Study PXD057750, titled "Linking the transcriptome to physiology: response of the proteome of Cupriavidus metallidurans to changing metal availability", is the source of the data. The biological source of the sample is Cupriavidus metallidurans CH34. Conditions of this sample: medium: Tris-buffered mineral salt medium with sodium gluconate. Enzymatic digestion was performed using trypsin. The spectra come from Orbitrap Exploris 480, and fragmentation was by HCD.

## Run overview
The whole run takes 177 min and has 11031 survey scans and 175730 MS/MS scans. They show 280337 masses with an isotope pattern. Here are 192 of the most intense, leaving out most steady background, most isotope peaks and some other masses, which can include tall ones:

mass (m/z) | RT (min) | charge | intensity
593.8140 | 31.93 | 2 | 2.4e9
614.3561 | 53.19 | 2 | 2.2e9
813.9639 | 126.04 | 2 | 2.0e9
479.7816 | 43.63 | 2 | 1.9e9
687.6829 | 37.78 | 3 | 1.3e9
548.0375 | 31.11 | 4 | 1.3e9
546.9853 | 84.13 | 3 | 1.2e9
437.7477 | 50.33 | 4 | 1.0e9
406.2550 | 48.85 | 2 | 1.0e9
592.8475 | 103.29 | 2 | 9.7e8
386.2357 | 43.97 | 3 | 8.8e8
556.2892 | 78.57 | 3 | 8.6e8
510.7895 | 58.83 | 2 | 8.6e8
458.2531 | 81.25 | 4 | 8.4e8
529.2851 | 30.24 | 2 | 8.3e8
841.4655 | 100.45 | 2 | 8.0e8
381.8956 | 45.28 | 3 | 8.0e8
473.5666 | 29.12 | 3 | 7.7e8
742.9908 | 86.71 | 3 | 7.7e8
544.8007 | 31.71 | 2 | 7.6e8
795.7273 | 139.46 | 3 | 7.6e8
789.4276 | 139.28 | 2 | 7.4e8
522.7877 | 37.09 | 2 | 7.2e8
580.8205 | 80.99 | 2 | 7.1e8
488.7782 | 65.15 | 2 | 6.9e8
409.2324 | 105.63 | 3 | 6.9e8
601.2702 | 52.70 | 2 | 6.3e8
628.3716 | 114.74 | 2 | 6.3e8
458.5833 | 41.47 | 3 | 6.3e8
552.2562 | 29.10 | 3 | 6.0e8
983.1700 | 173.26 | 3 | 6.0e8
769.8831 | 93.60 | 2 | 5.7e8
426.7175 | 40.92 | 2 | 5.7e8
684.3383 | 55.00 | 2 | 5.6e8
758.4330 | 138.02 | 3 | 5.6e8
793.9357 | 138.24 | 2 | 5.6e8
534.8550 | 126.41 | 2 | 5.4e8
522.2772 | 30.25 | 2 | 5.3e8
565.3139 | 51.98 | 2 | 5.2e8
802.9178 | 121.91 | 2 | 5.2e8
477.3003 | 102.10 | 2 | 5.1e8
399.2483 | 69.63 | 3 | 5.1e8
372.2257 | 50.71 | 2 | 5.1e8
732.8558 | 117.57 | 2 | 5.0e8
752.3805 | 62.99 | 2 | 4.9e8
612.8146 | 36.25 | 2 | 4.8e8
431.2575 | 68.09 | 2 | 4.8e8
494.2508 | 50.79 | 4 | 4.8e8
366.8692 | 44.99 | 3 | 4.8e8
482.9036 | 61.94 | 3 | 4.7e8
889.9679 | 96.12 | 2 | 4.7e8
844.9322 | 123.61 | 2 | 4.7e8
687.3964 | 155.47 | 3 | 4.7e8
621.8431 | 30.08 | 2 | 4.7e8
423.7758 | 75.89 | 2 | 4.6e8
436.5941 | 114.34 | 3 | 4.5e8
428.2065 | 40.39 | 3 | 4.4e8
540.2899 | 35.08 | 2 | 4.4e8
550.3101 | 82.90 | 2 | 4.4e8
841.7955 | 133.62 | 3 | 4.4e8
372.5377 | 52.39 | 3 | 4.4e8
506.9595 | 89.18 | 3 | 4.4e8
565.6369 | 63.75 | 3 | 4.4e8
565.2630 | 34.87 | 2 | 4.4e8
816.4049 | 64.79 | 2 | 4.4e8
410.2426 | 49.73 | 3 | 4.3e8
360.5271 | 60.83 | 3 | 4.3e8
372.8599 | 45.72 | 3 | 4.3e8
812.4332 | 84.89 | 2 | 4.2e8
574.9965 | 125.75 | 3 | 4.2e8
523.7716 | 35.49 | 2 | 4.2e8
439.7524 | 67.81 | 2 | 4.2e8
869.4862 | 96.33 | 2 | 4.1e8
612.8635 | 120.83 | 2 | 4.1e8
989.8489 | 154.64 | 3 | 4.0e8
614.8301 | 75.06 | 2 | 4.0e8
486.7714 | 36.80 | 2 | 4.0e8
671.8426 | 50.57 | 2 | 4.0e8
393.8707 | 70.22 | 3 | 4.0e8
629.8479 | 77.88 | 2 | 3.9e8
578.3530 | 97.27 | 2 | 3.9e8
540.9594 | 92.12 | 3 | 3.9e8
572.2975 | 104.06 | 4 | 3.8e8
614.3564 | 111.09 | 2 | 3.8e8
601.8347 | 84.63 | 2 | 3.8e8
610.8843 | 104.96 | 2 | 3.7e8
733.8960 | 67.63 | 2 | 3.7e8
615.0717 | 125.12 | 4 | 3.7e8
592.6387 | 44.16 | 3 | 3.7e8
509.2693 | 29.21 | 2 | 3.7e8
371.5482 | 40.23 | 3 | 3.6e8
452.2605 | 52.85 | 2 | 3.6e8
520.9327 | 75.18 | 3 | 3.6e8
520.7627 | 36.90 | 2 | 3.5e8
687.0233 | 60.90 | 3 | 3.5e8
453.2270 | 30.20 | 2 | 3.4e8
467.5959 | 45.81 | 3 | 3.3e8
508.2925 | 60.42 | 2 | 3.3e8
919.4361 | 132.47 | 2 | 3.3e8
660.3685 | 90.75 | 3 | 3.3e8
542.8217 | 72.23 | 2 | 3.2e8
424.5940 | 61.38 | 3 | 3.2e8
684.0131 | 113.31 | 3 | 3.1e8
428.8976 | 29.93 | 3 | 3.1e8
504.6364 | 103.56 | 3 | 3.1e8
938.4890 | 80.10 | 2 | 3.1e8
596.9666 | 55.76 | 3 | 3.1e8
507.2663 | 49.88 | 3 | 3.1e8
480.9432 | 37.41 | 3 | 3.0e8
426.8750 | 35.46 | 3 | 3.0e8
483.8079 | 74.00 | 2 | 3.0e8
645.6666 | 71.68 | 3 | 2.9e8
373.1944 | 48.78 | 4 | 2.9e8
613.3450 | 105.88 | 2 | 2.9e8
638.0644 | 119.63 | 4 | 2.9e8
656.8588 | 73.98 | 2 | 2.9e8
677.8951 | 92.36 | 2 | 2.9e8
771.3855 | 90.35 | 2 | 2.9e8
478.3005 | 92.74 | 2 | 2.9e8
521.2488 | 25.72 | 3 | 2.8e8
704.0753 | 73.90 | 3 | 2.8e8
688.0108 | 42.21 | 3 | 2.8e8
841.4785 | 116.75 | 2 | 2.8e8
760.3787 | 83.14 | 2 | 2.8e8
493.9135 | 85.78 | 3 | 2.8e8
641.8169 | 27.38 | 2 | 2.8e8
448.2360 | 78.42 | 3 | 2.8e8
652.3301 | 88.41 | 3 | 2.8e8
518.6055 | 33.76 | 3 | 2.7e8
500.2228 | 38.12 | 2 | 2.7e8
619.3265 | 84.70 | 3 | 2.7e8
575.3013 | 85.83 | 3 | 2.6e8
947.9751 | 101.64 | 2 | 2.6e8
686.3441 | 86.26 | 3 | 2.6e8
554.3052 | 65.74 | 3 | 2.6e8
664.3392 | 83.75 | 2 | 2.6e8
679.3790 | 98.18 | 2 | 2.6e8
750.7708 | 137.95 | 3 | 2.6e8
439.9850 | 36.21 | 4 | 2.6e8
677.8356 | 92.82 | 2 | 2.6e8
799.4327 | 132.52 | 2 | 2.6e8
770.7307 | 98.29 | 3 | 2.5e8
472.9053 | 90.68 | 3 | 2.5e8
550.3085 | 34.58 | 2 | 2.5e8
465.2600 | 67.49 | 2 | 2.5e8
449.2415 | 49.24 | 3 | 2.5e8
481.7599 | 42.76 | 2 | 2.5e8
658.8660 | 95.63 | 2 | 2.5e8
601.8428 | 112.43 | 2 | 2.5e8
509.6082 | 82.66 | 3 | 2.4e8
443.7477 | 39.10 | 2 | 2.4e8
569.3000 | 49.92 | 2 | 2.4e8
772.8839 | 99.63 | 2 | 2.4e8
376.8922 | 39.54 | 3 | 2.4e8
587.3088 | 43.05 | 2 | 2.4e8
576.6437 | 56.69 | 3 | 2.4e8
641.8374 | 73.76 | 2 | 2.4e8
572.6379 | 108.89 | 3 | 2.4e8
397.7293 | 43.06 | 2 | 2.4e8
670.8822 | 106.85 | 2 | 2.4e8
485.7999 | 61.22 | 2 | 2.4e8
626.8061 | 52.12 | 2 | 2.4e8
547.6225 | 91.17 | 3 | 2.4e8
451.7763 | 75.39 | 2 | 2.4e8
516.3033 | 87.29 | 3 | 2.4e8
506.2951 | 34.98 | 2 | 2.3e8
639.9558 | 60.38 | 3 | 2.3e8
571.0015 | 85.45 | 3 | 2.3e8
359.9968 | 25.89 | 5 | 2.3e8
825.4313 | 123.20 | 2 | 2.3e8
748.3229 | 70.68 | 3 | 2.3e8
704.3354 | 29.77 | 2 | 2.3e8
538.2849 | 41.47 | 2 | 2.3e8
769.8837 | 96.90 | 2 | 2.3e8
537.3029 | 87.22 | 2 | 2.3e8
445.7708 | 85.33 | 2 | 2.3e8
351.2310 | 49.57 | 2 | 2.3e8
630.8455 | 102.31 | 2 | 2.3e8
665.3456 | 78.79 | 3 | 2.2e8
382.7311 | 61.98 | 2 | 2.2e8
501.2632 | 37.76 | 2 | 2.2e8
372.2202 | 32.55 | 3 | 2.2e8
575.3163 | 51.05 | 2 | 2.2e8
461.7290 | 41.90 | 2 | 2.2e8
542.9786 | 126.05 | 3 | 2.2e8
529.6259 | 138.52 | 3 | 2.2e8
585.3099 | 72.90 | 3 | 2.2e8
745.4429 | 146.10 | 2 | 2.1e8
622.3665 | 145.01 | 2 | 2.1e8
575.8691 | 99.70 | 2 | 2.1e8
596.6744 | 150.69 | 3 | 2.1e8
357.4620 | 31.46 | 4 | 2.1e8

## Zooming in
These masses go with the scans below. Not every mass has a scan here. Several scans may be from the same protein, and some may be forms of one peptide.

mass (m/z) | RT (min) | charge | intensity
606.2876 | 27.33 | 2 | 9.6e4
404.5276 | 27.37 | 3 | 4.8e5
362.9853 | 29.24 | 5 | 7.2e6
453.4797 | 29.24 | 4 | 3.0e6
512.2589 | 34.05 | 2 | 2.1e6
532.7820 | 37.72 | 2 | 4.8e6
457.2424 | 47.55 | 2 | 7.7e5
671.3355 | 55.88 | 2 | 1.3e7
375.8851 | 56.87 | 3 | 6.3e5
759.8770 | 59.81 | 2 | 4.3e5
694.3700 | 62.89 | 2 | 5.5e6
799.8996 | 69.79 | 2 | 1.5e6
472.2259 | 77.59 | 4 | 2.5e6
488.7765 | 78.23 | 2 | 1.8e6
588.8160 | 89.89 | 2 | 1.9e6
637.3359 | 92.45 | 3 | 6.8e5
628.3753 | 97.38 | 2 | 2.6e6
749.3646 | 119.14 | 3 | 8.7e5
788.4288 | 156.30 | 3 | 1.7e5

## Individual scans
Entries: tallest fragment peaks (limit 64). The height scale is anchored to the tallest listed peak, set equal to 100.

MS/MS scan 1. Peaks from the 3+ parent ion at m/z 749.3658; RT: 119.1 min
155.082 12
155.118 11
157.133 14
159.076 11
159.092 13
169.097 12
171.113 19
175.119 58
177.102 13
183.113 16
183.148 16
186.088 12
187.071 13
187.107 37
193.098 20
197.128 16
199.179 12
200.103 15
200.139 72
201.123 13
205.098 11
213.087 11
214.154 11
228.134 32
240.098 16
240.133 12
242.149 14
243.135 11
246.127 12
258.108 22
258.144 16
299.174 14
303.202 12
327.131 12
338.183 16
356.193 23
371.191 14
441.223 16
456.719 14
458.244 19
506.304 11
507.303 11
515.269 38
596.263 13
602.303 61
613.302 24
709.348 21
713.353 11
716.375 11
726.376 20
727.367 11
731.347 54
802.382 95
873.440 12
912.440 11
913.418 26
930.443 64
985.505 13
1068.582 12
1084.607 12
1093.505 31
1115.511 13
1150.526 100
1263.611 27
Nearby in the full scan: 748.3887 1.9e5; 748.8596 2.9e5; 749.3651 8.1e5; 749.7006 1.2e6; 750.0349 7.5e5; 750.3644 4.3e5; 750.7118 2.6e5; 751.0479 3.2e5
Top hit: NLQADALEQLGYQAESGPWR (99%)
From: Linear primary-alkylsulfatase (Rmet_5402, Q1LC65)
Assigned peaks: int. GP at 155.082 | int. AD-CO at 159.076 | imm. W at 159.092 | int. LG at 171.113 | y(1) at 175.119 | int. AD at 187.071 | int. QA at 200.103 | a(2) at 200.139 | int. LQ-CO at 214.154 | b(2) at 228.134 | int. EQ-H2O at 240.098 | int. LQ at 242.149 | int. LE at 243.135 | int. EQ at 258.108 | int. QLG at 299.174 | b(3)-H2O at 338.183 | b(3) at 356.193 | int. LEQ at 371.191 | y(3)-NH3 at 441.223 | y(8)-H2O++ at 456.719 | y(4) at 515.269 | b(6)-NH3 at 596.263 | y(5) at 602.303 | b(7)-NH3 at 709.348 | b(7) at 726.376 | y(6) at 731.347 | y(7) at 802.382 | y(8)-H2O at 912.440 | y(8)-NH3 at 913.418 | y(8) at 930.443 | y(9) at 1093.505 | y(10) at 1150.526 | y(11) at 1263.611

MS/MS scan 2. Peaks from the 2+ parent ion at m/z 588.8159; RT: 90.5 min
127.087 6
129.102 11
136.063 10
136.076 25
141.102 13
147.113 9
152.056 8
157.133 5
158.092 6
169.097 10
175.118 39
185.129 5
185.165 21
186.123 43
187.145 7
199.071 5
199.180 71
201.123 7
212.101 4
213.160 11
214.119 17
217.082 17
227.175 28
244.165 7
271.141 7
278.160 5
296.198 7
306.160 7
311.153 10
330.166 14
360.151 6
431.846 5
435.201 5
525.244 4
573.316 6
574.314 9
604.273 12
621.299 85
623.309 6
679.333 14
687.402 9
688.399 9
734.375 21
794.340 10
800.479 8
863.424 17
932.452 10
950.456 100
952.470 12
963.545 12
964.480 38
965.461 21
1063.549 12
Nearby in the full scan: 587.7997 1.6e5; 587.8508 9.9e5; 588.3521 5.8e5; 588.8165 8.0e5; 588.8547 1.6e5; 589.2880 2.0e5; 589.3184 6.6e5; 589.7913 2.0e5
Top hit: LLSELPFSDR (99%)
From: Linear primary-alkylsulfatase (Rmet_5402, Q1LC65)
Assigned peaks: y(1)-NH3 at 158.092 | y(1) at 175.118 | int. SE-H2O at 199.071 | a(2) at 199.180 | int. LS at 201.123 | int. SE at 217.082 | b(2) at 227.175 | b(3)-H2O at 296.198 | y(5)++ at 311.153 | int. LSE at 330.166 | y(3)-NH3 at 360.151 | y(5)-NH3 at 604.273 | y(5) at 621.299 | y(6) at 734.375 | y(7) at 863.424 | y(8)-H2O at 932.452 | y(8) at 950.456 | y(9) at 1063.549

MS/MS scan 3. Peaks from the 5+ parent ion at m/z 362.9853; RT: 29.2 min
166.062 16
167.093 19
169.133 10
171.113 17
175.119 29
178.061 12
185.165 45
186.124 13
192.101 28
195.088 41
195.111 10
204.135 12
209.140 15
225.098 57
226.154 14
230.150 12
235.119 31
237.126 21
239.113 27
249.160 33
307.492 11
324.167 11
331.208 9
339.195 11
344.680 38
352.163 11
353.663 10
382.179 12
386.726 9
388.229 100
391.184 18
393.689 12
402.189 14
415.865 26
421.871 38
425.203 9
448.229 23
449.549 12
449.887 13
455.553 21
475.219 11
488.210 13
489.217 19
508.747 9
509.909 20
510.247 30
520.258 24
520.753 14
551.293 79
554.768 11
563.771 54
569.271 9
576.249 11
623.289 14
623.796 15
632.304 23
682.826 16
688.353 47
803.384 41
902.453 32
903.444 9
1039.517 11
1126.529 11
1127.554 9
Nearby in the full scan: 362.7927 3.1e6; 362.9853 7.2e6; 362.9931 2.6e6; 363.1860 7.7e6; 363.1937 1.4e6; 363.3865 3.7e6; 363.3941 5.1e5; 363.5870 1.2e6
Top hit: AVIYTHSHVDHYGGVR (99%)
From: Linear primary-alkylsulfatase (Rmet_5402, Q1LC65)
Assigned peaks: b(2) at 171.113 | y(1) at 175.119 | int. HS at 225.098 | int. TH at 239.113 | int. SHV at 324.167 | y(3) at 331.208 | y(6)++ at 344.680 | int. HVD at 352.163 | y(4) at 388.229 | y(7)++ at 402.189 | y(11)+++ at 421.871 | y(12)+++ at 455.553 | int. HVDH at 489.217 | y(13)+++ at 509.909 | y(13)+++ 13C at 510.247 | y(9)++ at 520.258 | y(5) at 551.293 | y(10)-H2O++ at 554.768 | y(10)++ at 563.771 | y(11)-H2O++ at 623.289 | y(11)-NH3++ at 623.796 | y(11)++ at 632.304 | y(12)++ at 682.826 | y(6) at 688.353 | y(7) at 803.384 | y(8) at 902.453 | y(9) at 1039.517 | y(10) at 1126.529

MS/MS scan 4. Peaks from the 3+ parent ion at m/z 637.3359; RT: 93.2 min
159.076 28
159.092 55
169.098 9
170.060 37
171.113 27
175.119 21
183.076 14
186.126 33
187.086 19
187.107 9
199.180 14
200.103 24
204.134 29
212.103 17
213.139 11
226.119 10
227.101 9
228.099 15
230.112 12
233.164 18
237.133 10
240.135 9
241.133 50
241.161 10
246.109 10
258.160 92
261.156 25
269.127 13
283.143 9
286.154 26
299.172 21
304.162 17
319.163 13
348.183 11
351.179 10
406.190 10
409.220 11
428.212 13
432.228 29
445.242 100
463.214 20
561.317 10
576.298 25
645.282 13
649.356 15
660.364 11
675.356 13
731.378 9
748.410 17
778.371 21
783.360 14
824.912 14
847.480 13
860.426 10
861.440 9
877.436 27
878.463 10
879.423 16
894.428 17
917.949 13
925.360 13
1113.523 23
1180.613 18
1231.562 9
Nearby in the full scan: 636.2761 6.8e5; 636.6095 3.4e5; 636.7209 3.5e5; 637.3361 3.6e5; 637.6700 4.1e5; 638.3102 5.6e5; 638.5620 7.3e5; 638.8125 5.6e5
Top hit: WVAQVVNHVVFADPSNK (90%)
From: Linear primary-alkylsulfatase (Rmet_5402, Q1LC65)
Assigned peaks: imm. W at 159.092 | a(2) at 258.160 | y(2) at 261.156 | b(2) at 286.154 | int. VAQ at 299.172 | y(3) at 348.183 | int. VNH at 351.179 | y(4)-NH3 at 428.212 | y(4) at 445.242 | y(7) at 778.371 | y(8)-NH3 at 860.426 | y(8) at 877.436

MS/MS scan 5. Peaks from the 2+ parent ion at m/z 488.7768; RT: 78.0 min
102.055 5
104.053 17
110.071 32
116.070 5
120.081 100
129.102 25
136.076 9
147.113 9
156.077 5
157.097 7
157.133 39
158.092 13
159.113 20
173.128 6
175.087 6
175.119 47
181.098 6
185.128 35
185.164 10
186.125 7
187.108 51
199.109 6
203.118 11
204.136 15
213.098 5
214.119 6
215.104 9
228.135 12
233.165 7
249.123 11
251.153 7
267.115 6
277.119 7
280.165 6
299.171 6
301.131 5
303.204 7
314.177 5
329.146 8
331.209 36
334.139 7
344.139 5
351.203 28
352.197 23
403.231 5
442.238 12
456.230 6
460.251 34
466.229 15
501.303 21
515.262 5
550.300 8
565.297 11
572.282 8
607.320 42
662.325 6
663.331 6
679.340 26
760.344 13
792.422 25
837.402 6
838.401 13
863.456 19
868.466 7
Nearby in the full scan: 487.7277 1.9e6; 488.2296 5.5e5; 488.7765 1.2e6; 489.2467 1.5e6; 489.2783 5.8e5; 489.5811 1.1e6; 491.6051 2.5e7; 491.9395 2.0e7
Top hit: IALNVDFGK (99%)
From: Linear primary-alkylsulfatase (Rmet_5402, Q1LC65)
Assigned peaks: imm. F at 120.081 | y(1)-H2O at 129.102 | y(1) at 147.113 | a(2) at 157.133 | b(2) at 185.128 | y(2)-H2O at 186.125 | y(2)-NH3 at 187.108 | y(2) at 204.136 | int. ALN at 299.171 | int. NVD at 329.146 | y(3) at 351.203 | y(4) at 466.229 | y(5) at 565.297 | y(6) at 679.340 | y(7) at 792.422 | y(8) at 863.456

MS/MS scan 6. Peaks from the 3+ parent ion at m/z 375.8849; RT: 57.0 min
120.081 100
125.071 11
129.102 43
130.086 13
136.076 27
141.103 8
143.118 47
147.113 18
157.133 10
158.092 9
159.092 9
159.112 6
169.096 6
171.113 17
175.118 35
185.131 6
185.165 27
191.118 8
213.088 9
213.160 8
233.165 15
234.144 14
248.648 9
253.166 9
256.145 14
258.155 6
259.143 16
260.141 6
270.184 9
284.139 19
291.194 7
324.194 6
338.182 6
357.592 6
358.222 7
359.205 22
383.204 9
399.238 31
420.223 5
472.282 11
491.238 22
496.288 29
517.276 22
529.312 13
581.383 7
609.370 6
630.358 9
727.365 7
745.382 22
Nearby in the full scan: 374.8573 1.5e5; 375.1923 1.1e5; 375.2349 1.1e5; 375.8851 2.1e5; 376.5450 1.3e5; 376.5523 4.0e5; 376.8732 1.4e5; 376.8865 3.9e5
Top hit: IREPLPWSK (99%)
From: Linear primary-alkylsulfatase (Rmet_5402, Q1LC65)
Assigned peaks: y(1)-H2O at 129.102 | y(1)-NH3 at 130.086 | y(1) at 147.113 | imm. W at 159.092 | b(3)-H2O++ at 191.118 | y(2) at 234.144 | b(4)++ at 248.648 | b(2)-NH3 at 253.166 | y(4)++ at 259.143 | int. REP at 383.204 | b(3) at 399.238 | y(3) at 420.223 | b(4) at 496.288 | y(4) at 517.276 | b(5) at 609.370 | y(5) at 630.358

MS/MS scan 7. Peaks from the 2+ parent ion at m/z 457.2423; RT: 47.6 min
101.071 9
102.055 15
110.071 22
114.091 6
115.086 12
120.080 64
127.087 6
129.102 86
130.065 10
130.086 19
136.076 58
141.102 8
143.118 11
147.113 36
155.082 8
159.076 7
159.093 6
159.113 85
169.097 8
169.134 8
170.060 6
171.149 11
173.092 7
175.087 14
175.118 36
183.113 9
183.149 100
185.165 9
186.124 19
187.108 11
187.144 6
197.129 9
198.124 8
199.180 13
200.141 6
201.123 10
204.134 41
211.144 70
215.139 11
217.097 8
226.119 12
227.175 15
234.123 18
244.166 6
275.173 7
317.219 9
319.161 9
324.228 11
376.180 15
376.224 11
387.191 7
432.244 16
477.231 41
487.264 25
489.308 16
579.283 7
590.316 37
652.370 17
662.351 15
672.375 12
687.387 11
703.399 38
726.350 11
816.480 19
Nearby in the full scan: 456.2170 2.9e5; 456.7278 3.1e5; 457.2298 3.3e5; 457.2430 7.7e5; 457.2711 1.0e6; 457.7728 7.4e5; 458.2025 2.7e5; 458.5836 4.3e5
Top hit: NFYLTGAK (99%)
From: Linear primary-alkylsulfatase (Rmet_5402, Q1LC65)
Assigned peaks: imm. F at 120.080 | y(1)-H2O at 129.102 | y(1)-NH3 at 130.086 | imm. Y at 136.076 | y(1) at 147.113 | y(2)-H2O at 200.141 | y(2)-NH3 at 201.123 | a(2) at 234.123 | y(3) at 275.173 | y(4) at 376.224 | y(5) at 489.308 | y(6) at 652.370

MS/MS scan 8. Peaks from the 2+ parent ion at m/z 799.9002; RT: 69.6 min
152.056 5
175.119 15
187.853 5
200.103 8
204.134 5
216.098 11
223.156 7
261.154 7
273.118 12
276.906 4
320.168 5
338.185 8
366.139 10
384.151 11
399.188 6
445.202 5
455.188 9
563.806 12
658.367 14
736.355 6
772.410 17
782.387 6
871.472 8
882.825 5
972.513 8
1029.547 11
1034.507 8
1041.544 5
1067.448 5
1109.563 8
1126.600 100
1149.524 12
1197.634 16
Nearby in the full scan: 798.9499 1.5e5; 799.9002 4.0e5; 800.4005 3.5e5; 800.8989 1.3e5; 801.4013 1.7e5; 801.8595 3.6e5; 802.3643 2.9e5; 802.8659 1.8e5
Top hit: EGSQAPGTVNPSLWR (99%)
From: Linear primary-alkylsulfatase (Rmet_5402, Q1LC65)
Assigned peaks: y(1) at 175.119 | int. QA at 200.103 | int. SQ at 216.098 | int. GSQ at 273.118 | b(4)-H2O at 384.151 | b(5)-H2O at 455.188 | y(10)++ at 563.806 | y(5) at 658.367 | y(6) at 772.410 | y(7) at 871.472 | y(9) at 1029.547 | y(10) at 1126.600 | y(11) at 1197.634

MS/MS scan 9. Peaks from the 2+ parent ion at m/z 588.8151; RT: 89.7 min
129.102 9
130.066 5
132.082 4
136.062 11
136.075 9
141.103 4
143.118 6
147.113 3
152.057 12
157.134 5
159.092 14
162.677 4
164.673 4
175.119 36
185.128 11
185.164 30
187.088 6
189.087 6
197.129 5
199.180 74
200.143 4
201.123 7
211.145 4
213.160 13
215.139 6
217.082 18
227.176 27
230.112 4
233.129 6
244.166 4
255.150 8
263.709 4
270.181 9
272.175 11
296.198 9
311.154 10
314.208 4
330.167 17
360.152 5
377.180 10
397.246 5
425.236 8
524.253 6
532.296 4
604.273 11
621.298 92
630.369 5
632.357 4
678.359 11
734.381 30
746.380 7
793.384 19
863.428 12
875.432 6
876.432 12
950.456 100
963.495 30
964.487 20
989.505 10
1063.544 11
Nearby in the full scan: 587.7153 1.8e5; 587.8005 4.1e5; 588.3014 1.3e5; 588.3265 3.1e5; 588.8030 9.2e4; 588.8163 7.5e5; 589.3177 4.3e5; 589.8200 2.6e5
The same precursor as scan 2. Shared peaks include that scan's b(2), y(1), y(5), y(5)++, y(6), y(7), y(8) and y(9).
Top hit: LLSELPFSDR (99%)
From: Linear primary-alkylsulfatase (Rmet_5402, Q1LC65)
Assigned peaks: y(1) at 175.119 | int. SE-CO at 189.087 | a(2) at 199.180 | int. LS at 201.123 | int. LP at 211.145 | int. SE at 217.082 | b(2) at 227.176 | b(3)-H2O at 296.198 | y(5)++ at 311.154 | b(3) at 314.208 | int. LSE at 330.167 | y(3)-NH3 at 360.152 | y(3) at 377.180 | b(4)-H2O at 425.236 | y(4) at 524.253 | y(5)-NH3 at 604.273 | y(5) at 621.298 | y(6) at 734.381 | y(7) at 863.428 | y(8) at 950.456 | y(9) at 1063.544
Probable second peptide in the scan: VLGIDTGLMTR, charge 2, m/z 588.33; its peaks: b(2) at 213.160 | b(3) at 270.181 | y(6) at 678.359 | y(7) at 793.384 | y(9) at 963.495

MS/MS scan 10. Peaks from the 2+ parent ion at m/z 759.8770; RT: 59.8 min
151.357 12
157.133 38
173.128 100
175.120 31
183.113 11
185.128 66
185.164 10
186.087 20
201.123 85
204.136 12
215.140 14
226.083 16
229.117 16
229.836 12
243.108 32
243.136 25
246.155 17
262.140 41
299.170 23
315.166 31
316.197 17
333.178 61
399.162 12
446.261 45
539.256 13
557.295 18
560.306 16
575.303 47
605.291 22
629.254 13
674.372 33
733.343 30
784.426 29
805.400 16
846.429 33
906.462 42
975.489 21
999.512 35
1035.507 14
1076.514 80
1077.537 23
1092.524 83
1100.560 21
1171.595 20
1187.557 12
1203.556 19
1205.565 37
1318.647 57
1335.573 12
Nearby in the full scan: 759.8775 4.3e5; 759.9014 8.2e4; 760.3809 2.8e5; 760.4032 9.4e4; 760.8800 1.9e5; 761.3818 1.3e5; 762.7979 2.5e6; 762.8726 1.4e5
Top hit: LANQGETMVEIADK (99%)
From: Linear primary-alkylsulfatase (Rmet_5402, Q1LC65)
Assigned peaks: a(2) at 157.133 | b(2) at 185.128 | y(2) at 262.140 | b(3) at 299.170 | y(3)-H2O at 315.166 | y(3) at 333.178 | y(4) at 446.261 | y(5)-H2O at 557.295 | y(5) at 575.303 | y(6) at 674.372 | y(8) at 906.462 | y(9) at 1035.507 | y(10) at 1092.524 | y(11)-NH3 at 1203.556
Probable second peptide in the scan: TVLETELQTEEAR, charge 2, m/z 759.89; its peaks: y(1) at 175.120 | b(2) at 201.123 | y(2) at 246.155 | y(5) at 605.291 | y(6) at 733.343 | y(7) at 846.429 | y(10) at 1205.565 | y(11) at 1318.647

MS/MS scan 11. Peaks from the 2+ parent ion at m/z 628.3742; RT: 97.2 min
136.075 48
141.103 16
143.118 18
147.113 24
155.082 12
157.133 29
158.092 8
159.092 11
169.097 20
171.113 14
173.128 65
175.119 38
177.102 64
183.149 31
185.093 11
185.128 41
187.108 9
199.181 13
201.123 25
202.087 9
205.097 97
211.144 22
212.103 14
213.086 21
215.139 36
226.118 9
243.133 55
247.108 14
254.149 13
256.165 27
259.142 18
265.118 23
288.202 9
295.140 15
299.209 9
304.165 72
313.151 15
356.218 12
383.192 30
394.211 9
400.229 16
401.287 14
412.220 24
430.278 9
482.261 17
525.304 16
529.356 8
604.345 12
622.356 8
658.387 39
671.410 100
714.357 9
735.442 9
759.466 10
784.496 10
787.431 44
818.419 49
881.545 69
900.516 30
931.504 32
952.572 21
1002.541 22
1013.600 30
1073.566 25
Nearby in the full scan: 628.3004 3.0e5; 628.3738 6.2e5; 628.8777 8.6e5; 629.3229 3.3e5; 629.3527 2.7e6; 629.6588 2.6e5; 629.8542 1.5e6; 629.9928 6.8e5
Top hit: GFVAPLPNTVIK (99%)
From: Linear primary-alkylsulfatase (Rmet_5402, Q1LC65)
Assigned peaks: y(1) at 147.113 | a(2) at 177.102 | b(2) at 205.097 | int. PNT-H2O at 295.140 | b(3) at 304.165 | int. PNT at 313.151 | int. PNTV at 412.220 | int. PNTVI at 525.304 | int. PLPNTV at 622.356 | y(6) at 671.410 | y(7) at 784.496 | y(8) at 881.545

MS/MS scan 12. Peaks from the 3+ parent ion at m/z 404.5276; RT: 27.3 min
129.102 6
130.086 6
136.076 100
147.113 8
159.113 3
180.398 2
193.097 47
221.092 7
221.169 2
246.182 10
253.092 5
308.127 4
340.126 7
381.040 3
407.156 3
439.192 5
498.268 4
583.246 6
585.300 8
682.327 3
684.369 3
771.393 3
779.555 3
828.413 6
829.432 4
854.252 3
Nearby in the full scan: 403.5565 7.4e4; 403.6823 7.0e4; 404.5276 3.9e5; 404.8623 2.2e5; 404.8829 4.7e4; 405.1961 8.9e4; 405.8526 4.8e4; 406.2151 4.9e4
Top hit: GYYGSVSHDVK (99%)
From: Linear primary-alkylsulfatase (Rmet_5402, Q1LC65)
Assigned peaks: y(1)-H2O at 129.102 | y(1)-NH3 at 130.086 | imm. Y at 136.076 | y(1) at 147.113 | a(2) at 193.097 | b(2) at 221.092 | y(2) at 246.182 | int. HD at 253.092 | int. YGS at 308.127 | int. SHD at 340.126 | int. VSHD at 439.192 | y(4) at 498.268 | y(5) at 585.300 | y(6) at 684.369 | y(7) at 771.393 | y(8) at 828.413

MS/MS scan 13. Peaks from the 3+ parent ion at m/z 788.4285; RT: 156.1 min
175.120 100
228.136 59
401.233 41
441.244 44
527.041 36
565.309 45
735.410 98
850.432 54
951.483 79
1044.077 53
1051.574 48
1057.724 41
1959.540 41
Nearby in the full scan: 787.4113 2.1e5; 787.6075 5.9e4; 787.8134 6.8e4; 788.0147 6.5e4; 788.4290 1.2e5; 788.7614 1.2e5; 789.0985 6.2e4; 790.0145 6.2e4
Top hit: QAQLINISGLFQVTDGIYQVR (90%)
From: Linear primary-alkylsulfatase (Rmet_5402, Q1LC65)
Assigned peaks: y(1) at 175.120 | int. IN at 228.136 | b(4) at 441.244 | y(4) at 565.309 | y(6) at 735.410 | y(7) at 850.432 | y(8) at 951.483

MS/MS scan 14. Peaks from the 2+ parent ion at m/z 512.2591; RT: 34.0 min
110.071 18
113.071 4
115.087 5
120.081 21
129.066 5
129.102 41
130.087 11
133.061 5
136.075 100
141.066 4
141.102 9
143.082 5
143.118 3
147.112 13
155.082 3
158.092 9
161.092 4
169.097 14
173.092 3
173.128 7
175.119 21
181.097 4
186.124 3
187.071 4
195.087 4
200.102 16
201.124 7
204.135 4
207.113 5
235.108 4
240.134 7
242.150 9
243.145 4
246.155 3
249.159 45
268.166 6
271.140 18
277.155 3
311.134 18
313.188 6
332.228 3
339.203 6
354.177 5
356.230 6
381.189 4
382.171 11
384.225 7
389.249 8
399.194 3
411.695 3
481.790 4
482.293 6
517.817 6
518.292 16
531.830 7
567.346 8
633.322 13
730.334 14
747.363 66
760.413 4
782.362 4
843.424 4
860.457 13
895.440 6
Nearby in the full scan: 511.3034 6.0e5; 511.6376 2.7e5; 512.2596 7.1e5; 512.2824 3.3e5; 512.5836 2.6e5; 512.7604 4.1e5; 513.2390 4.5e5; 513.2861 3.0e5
Top hit: YINDETLR (99%)
From: Linear primary-alkylsulfatase (Rmet_5402, Q1LC65)
Assigned peaks: imm. Y at 136.075 | y(1)-NH3 at 158.092 | y(1) at 175.119 | a(2) at 249.159 | b(2) at 277.155 | y(3) at 389.249 | y(4) at 518.292 | y(5) at 633.322 | y(6)-NH3 at 730.334 | y(6) at 747.363 | y(7)-NH3 at 843.424 | y(7) at 860.457

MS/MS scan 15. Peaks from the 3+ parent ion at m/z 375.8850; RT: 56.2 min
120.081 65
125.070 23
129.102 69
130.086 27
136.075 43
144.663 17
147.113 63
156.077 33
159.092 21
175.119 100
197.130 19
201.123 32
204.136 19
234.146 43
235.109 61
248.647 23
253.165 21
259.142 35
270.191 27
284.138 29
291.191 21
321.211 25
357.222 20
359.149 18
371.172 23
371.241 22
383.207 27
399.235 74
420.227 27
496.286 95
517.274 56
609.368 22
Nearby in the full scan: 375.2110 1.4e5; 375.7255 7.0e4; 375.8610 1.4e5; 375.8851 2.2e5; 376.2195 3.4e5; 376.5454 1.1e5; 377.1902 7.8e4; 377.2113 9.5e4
The same precursor as scan 6. Recurring here: scan 6's b(4), b(4)++, b(5), y(1), y(2), y(3), y(4) and y(4)++.
Top hit: IREPLPWSK (99%)
From: Linear primary-alkylsulfatase (Rmet_5402, Q1LC65)
Assigned peaks: y(1)-H2O at 129.102 | y(1)-NH3 at 130.086 | y(1) at 147.113 | imm. W at 159.092 | y(2) at 234.146 | b(4)++ at 248.647 | b(2)-NH3 at 253.165 | y(4)++ at 259.142 | b(2) at 270.191 | int. PW at 284.138 | int. PWS at 371.172 | a(3) at 371.241 | b(3) at 399.235 | y(3) at 420.227 | b(4) at 496.286 | y(4) at 517.274 | b(5) at 609.368

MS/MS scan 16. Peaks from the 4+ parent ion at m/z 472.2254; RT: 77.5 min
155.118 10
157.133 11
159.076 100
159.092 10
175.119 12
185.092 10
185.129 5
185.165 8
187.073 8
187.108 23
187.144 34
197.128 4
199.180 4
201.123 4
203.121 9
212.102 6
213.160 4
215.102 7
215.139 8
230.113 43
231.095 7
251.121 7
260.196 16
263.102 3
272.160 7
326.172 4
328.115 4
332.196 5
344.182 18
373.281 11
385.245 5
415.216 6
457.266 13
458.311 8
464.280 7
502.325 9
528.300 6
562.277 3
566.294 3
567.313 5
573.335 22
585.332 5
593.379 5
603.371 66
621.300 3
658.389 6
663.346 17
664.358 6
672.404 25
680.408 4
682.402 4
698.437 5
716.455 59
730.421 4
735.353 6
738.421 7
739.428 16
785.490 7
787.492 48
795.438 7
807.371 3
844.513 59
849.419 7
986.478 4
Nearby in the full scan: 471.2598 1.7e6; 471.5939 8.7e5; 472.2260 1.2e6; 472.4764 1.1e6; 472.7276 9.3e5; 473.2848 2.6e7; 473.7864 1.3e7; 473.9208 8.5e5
Top hit: ADVMFAQHHWPSFGQK (99%)
From: Linear primary-alkylsulfatase (Rmet_5402, Q1LC65)
Assigned peaks: a(2) at 159.076 | imm. W at 159.092 | b(2) at 187.073 | y(3) at 332.196 | y(9)++ at 562.277 | y(5) at 566.294 | y(6) at 663.346 | y(12)++ at 735.353 | y(7) at 849.419 | y(8) at 986.478

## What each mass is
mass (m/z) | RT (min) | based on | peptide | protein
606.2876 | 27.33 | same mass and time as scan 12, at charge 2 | GYYGSVSHDVK | Linear primary-alkylsulfatase (Q1LC65)
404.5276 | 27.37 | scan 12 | GYYGSVSHDVK | Linear primary-alkylsulfatase (Q1LC65)
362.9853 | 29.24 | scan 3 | AVIYTHSHVDHYGGVR | Linear primary-alkylsulfatase (Q1LC65)
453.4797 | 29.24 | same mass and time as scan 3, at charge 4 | AVIYTHSHVDHYGGVR | Linear primary-alkylsulfatase (Q1LC65)
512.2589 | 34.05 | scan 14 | YINDETLR | Linear primary-alkylsulfatase (Q1LC65)
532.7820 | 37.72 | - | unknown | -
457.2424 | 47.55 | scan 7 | NFYLTGAK | Linear primary-alkylsulfatase (Q1LC65)
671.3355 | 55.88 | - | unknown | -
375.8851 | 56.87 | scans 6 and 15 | IREPLPWSK | Linear primary-alkylsulfatase (Q1LC65)
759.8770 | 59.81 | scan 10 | LANQGETMVEIADK | Linear primary-alkylsulfatase (Q1LC65)
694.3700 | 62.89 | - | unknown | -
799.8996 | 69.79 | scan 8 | EGSQAPGTVNPSLWR | Linear primary-alkylsulfatase (Q1LC65)
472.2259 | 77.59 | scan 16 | ADVMFAQHHWPSFGQK | Linear primary-alkylsulfatase (Q1LC65)
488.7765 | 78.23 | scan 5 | IALNVDFGK | Linear primary-alkylsulfatase (Q1LC65)
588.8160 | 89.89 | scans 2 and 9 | LLSELPFSDR | Linear primary-alkylsulfatase (Q1LC65)
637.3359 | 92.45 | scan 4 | WVAQVVNHVVFADPSNK | Linear primary-alkylsulfatase (Q1LC65)
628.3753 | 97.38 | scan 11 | GFVAPLPNTVIK | Linear primary-alkylsulfatase (Q1LC65)
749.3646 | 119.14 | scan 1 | NLQADALEQLGYQAESGPWR | Linear primary-alkylsulfatase (Q1LC65)
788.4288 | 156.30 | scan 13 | QAQLINISGLFQVTDGIYQVR | Linear primary-alkylsulfatase (Q1LC65)

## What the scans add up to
- Scans 1, 2, 3, 4, 5, 6, 7, 8, 9, 10, 11, 12, 13, 14, 15 and 16: 14 peptides of Linear primary-alkylsulfatase (Rmet_5402, Q1LC65). These scans cover residues 45-54, 63-74, 92-127, 173-188, 325-333, 346-361, 376-397, 412-422, 476-492, 496-523 and 569-577 of its 660 residues.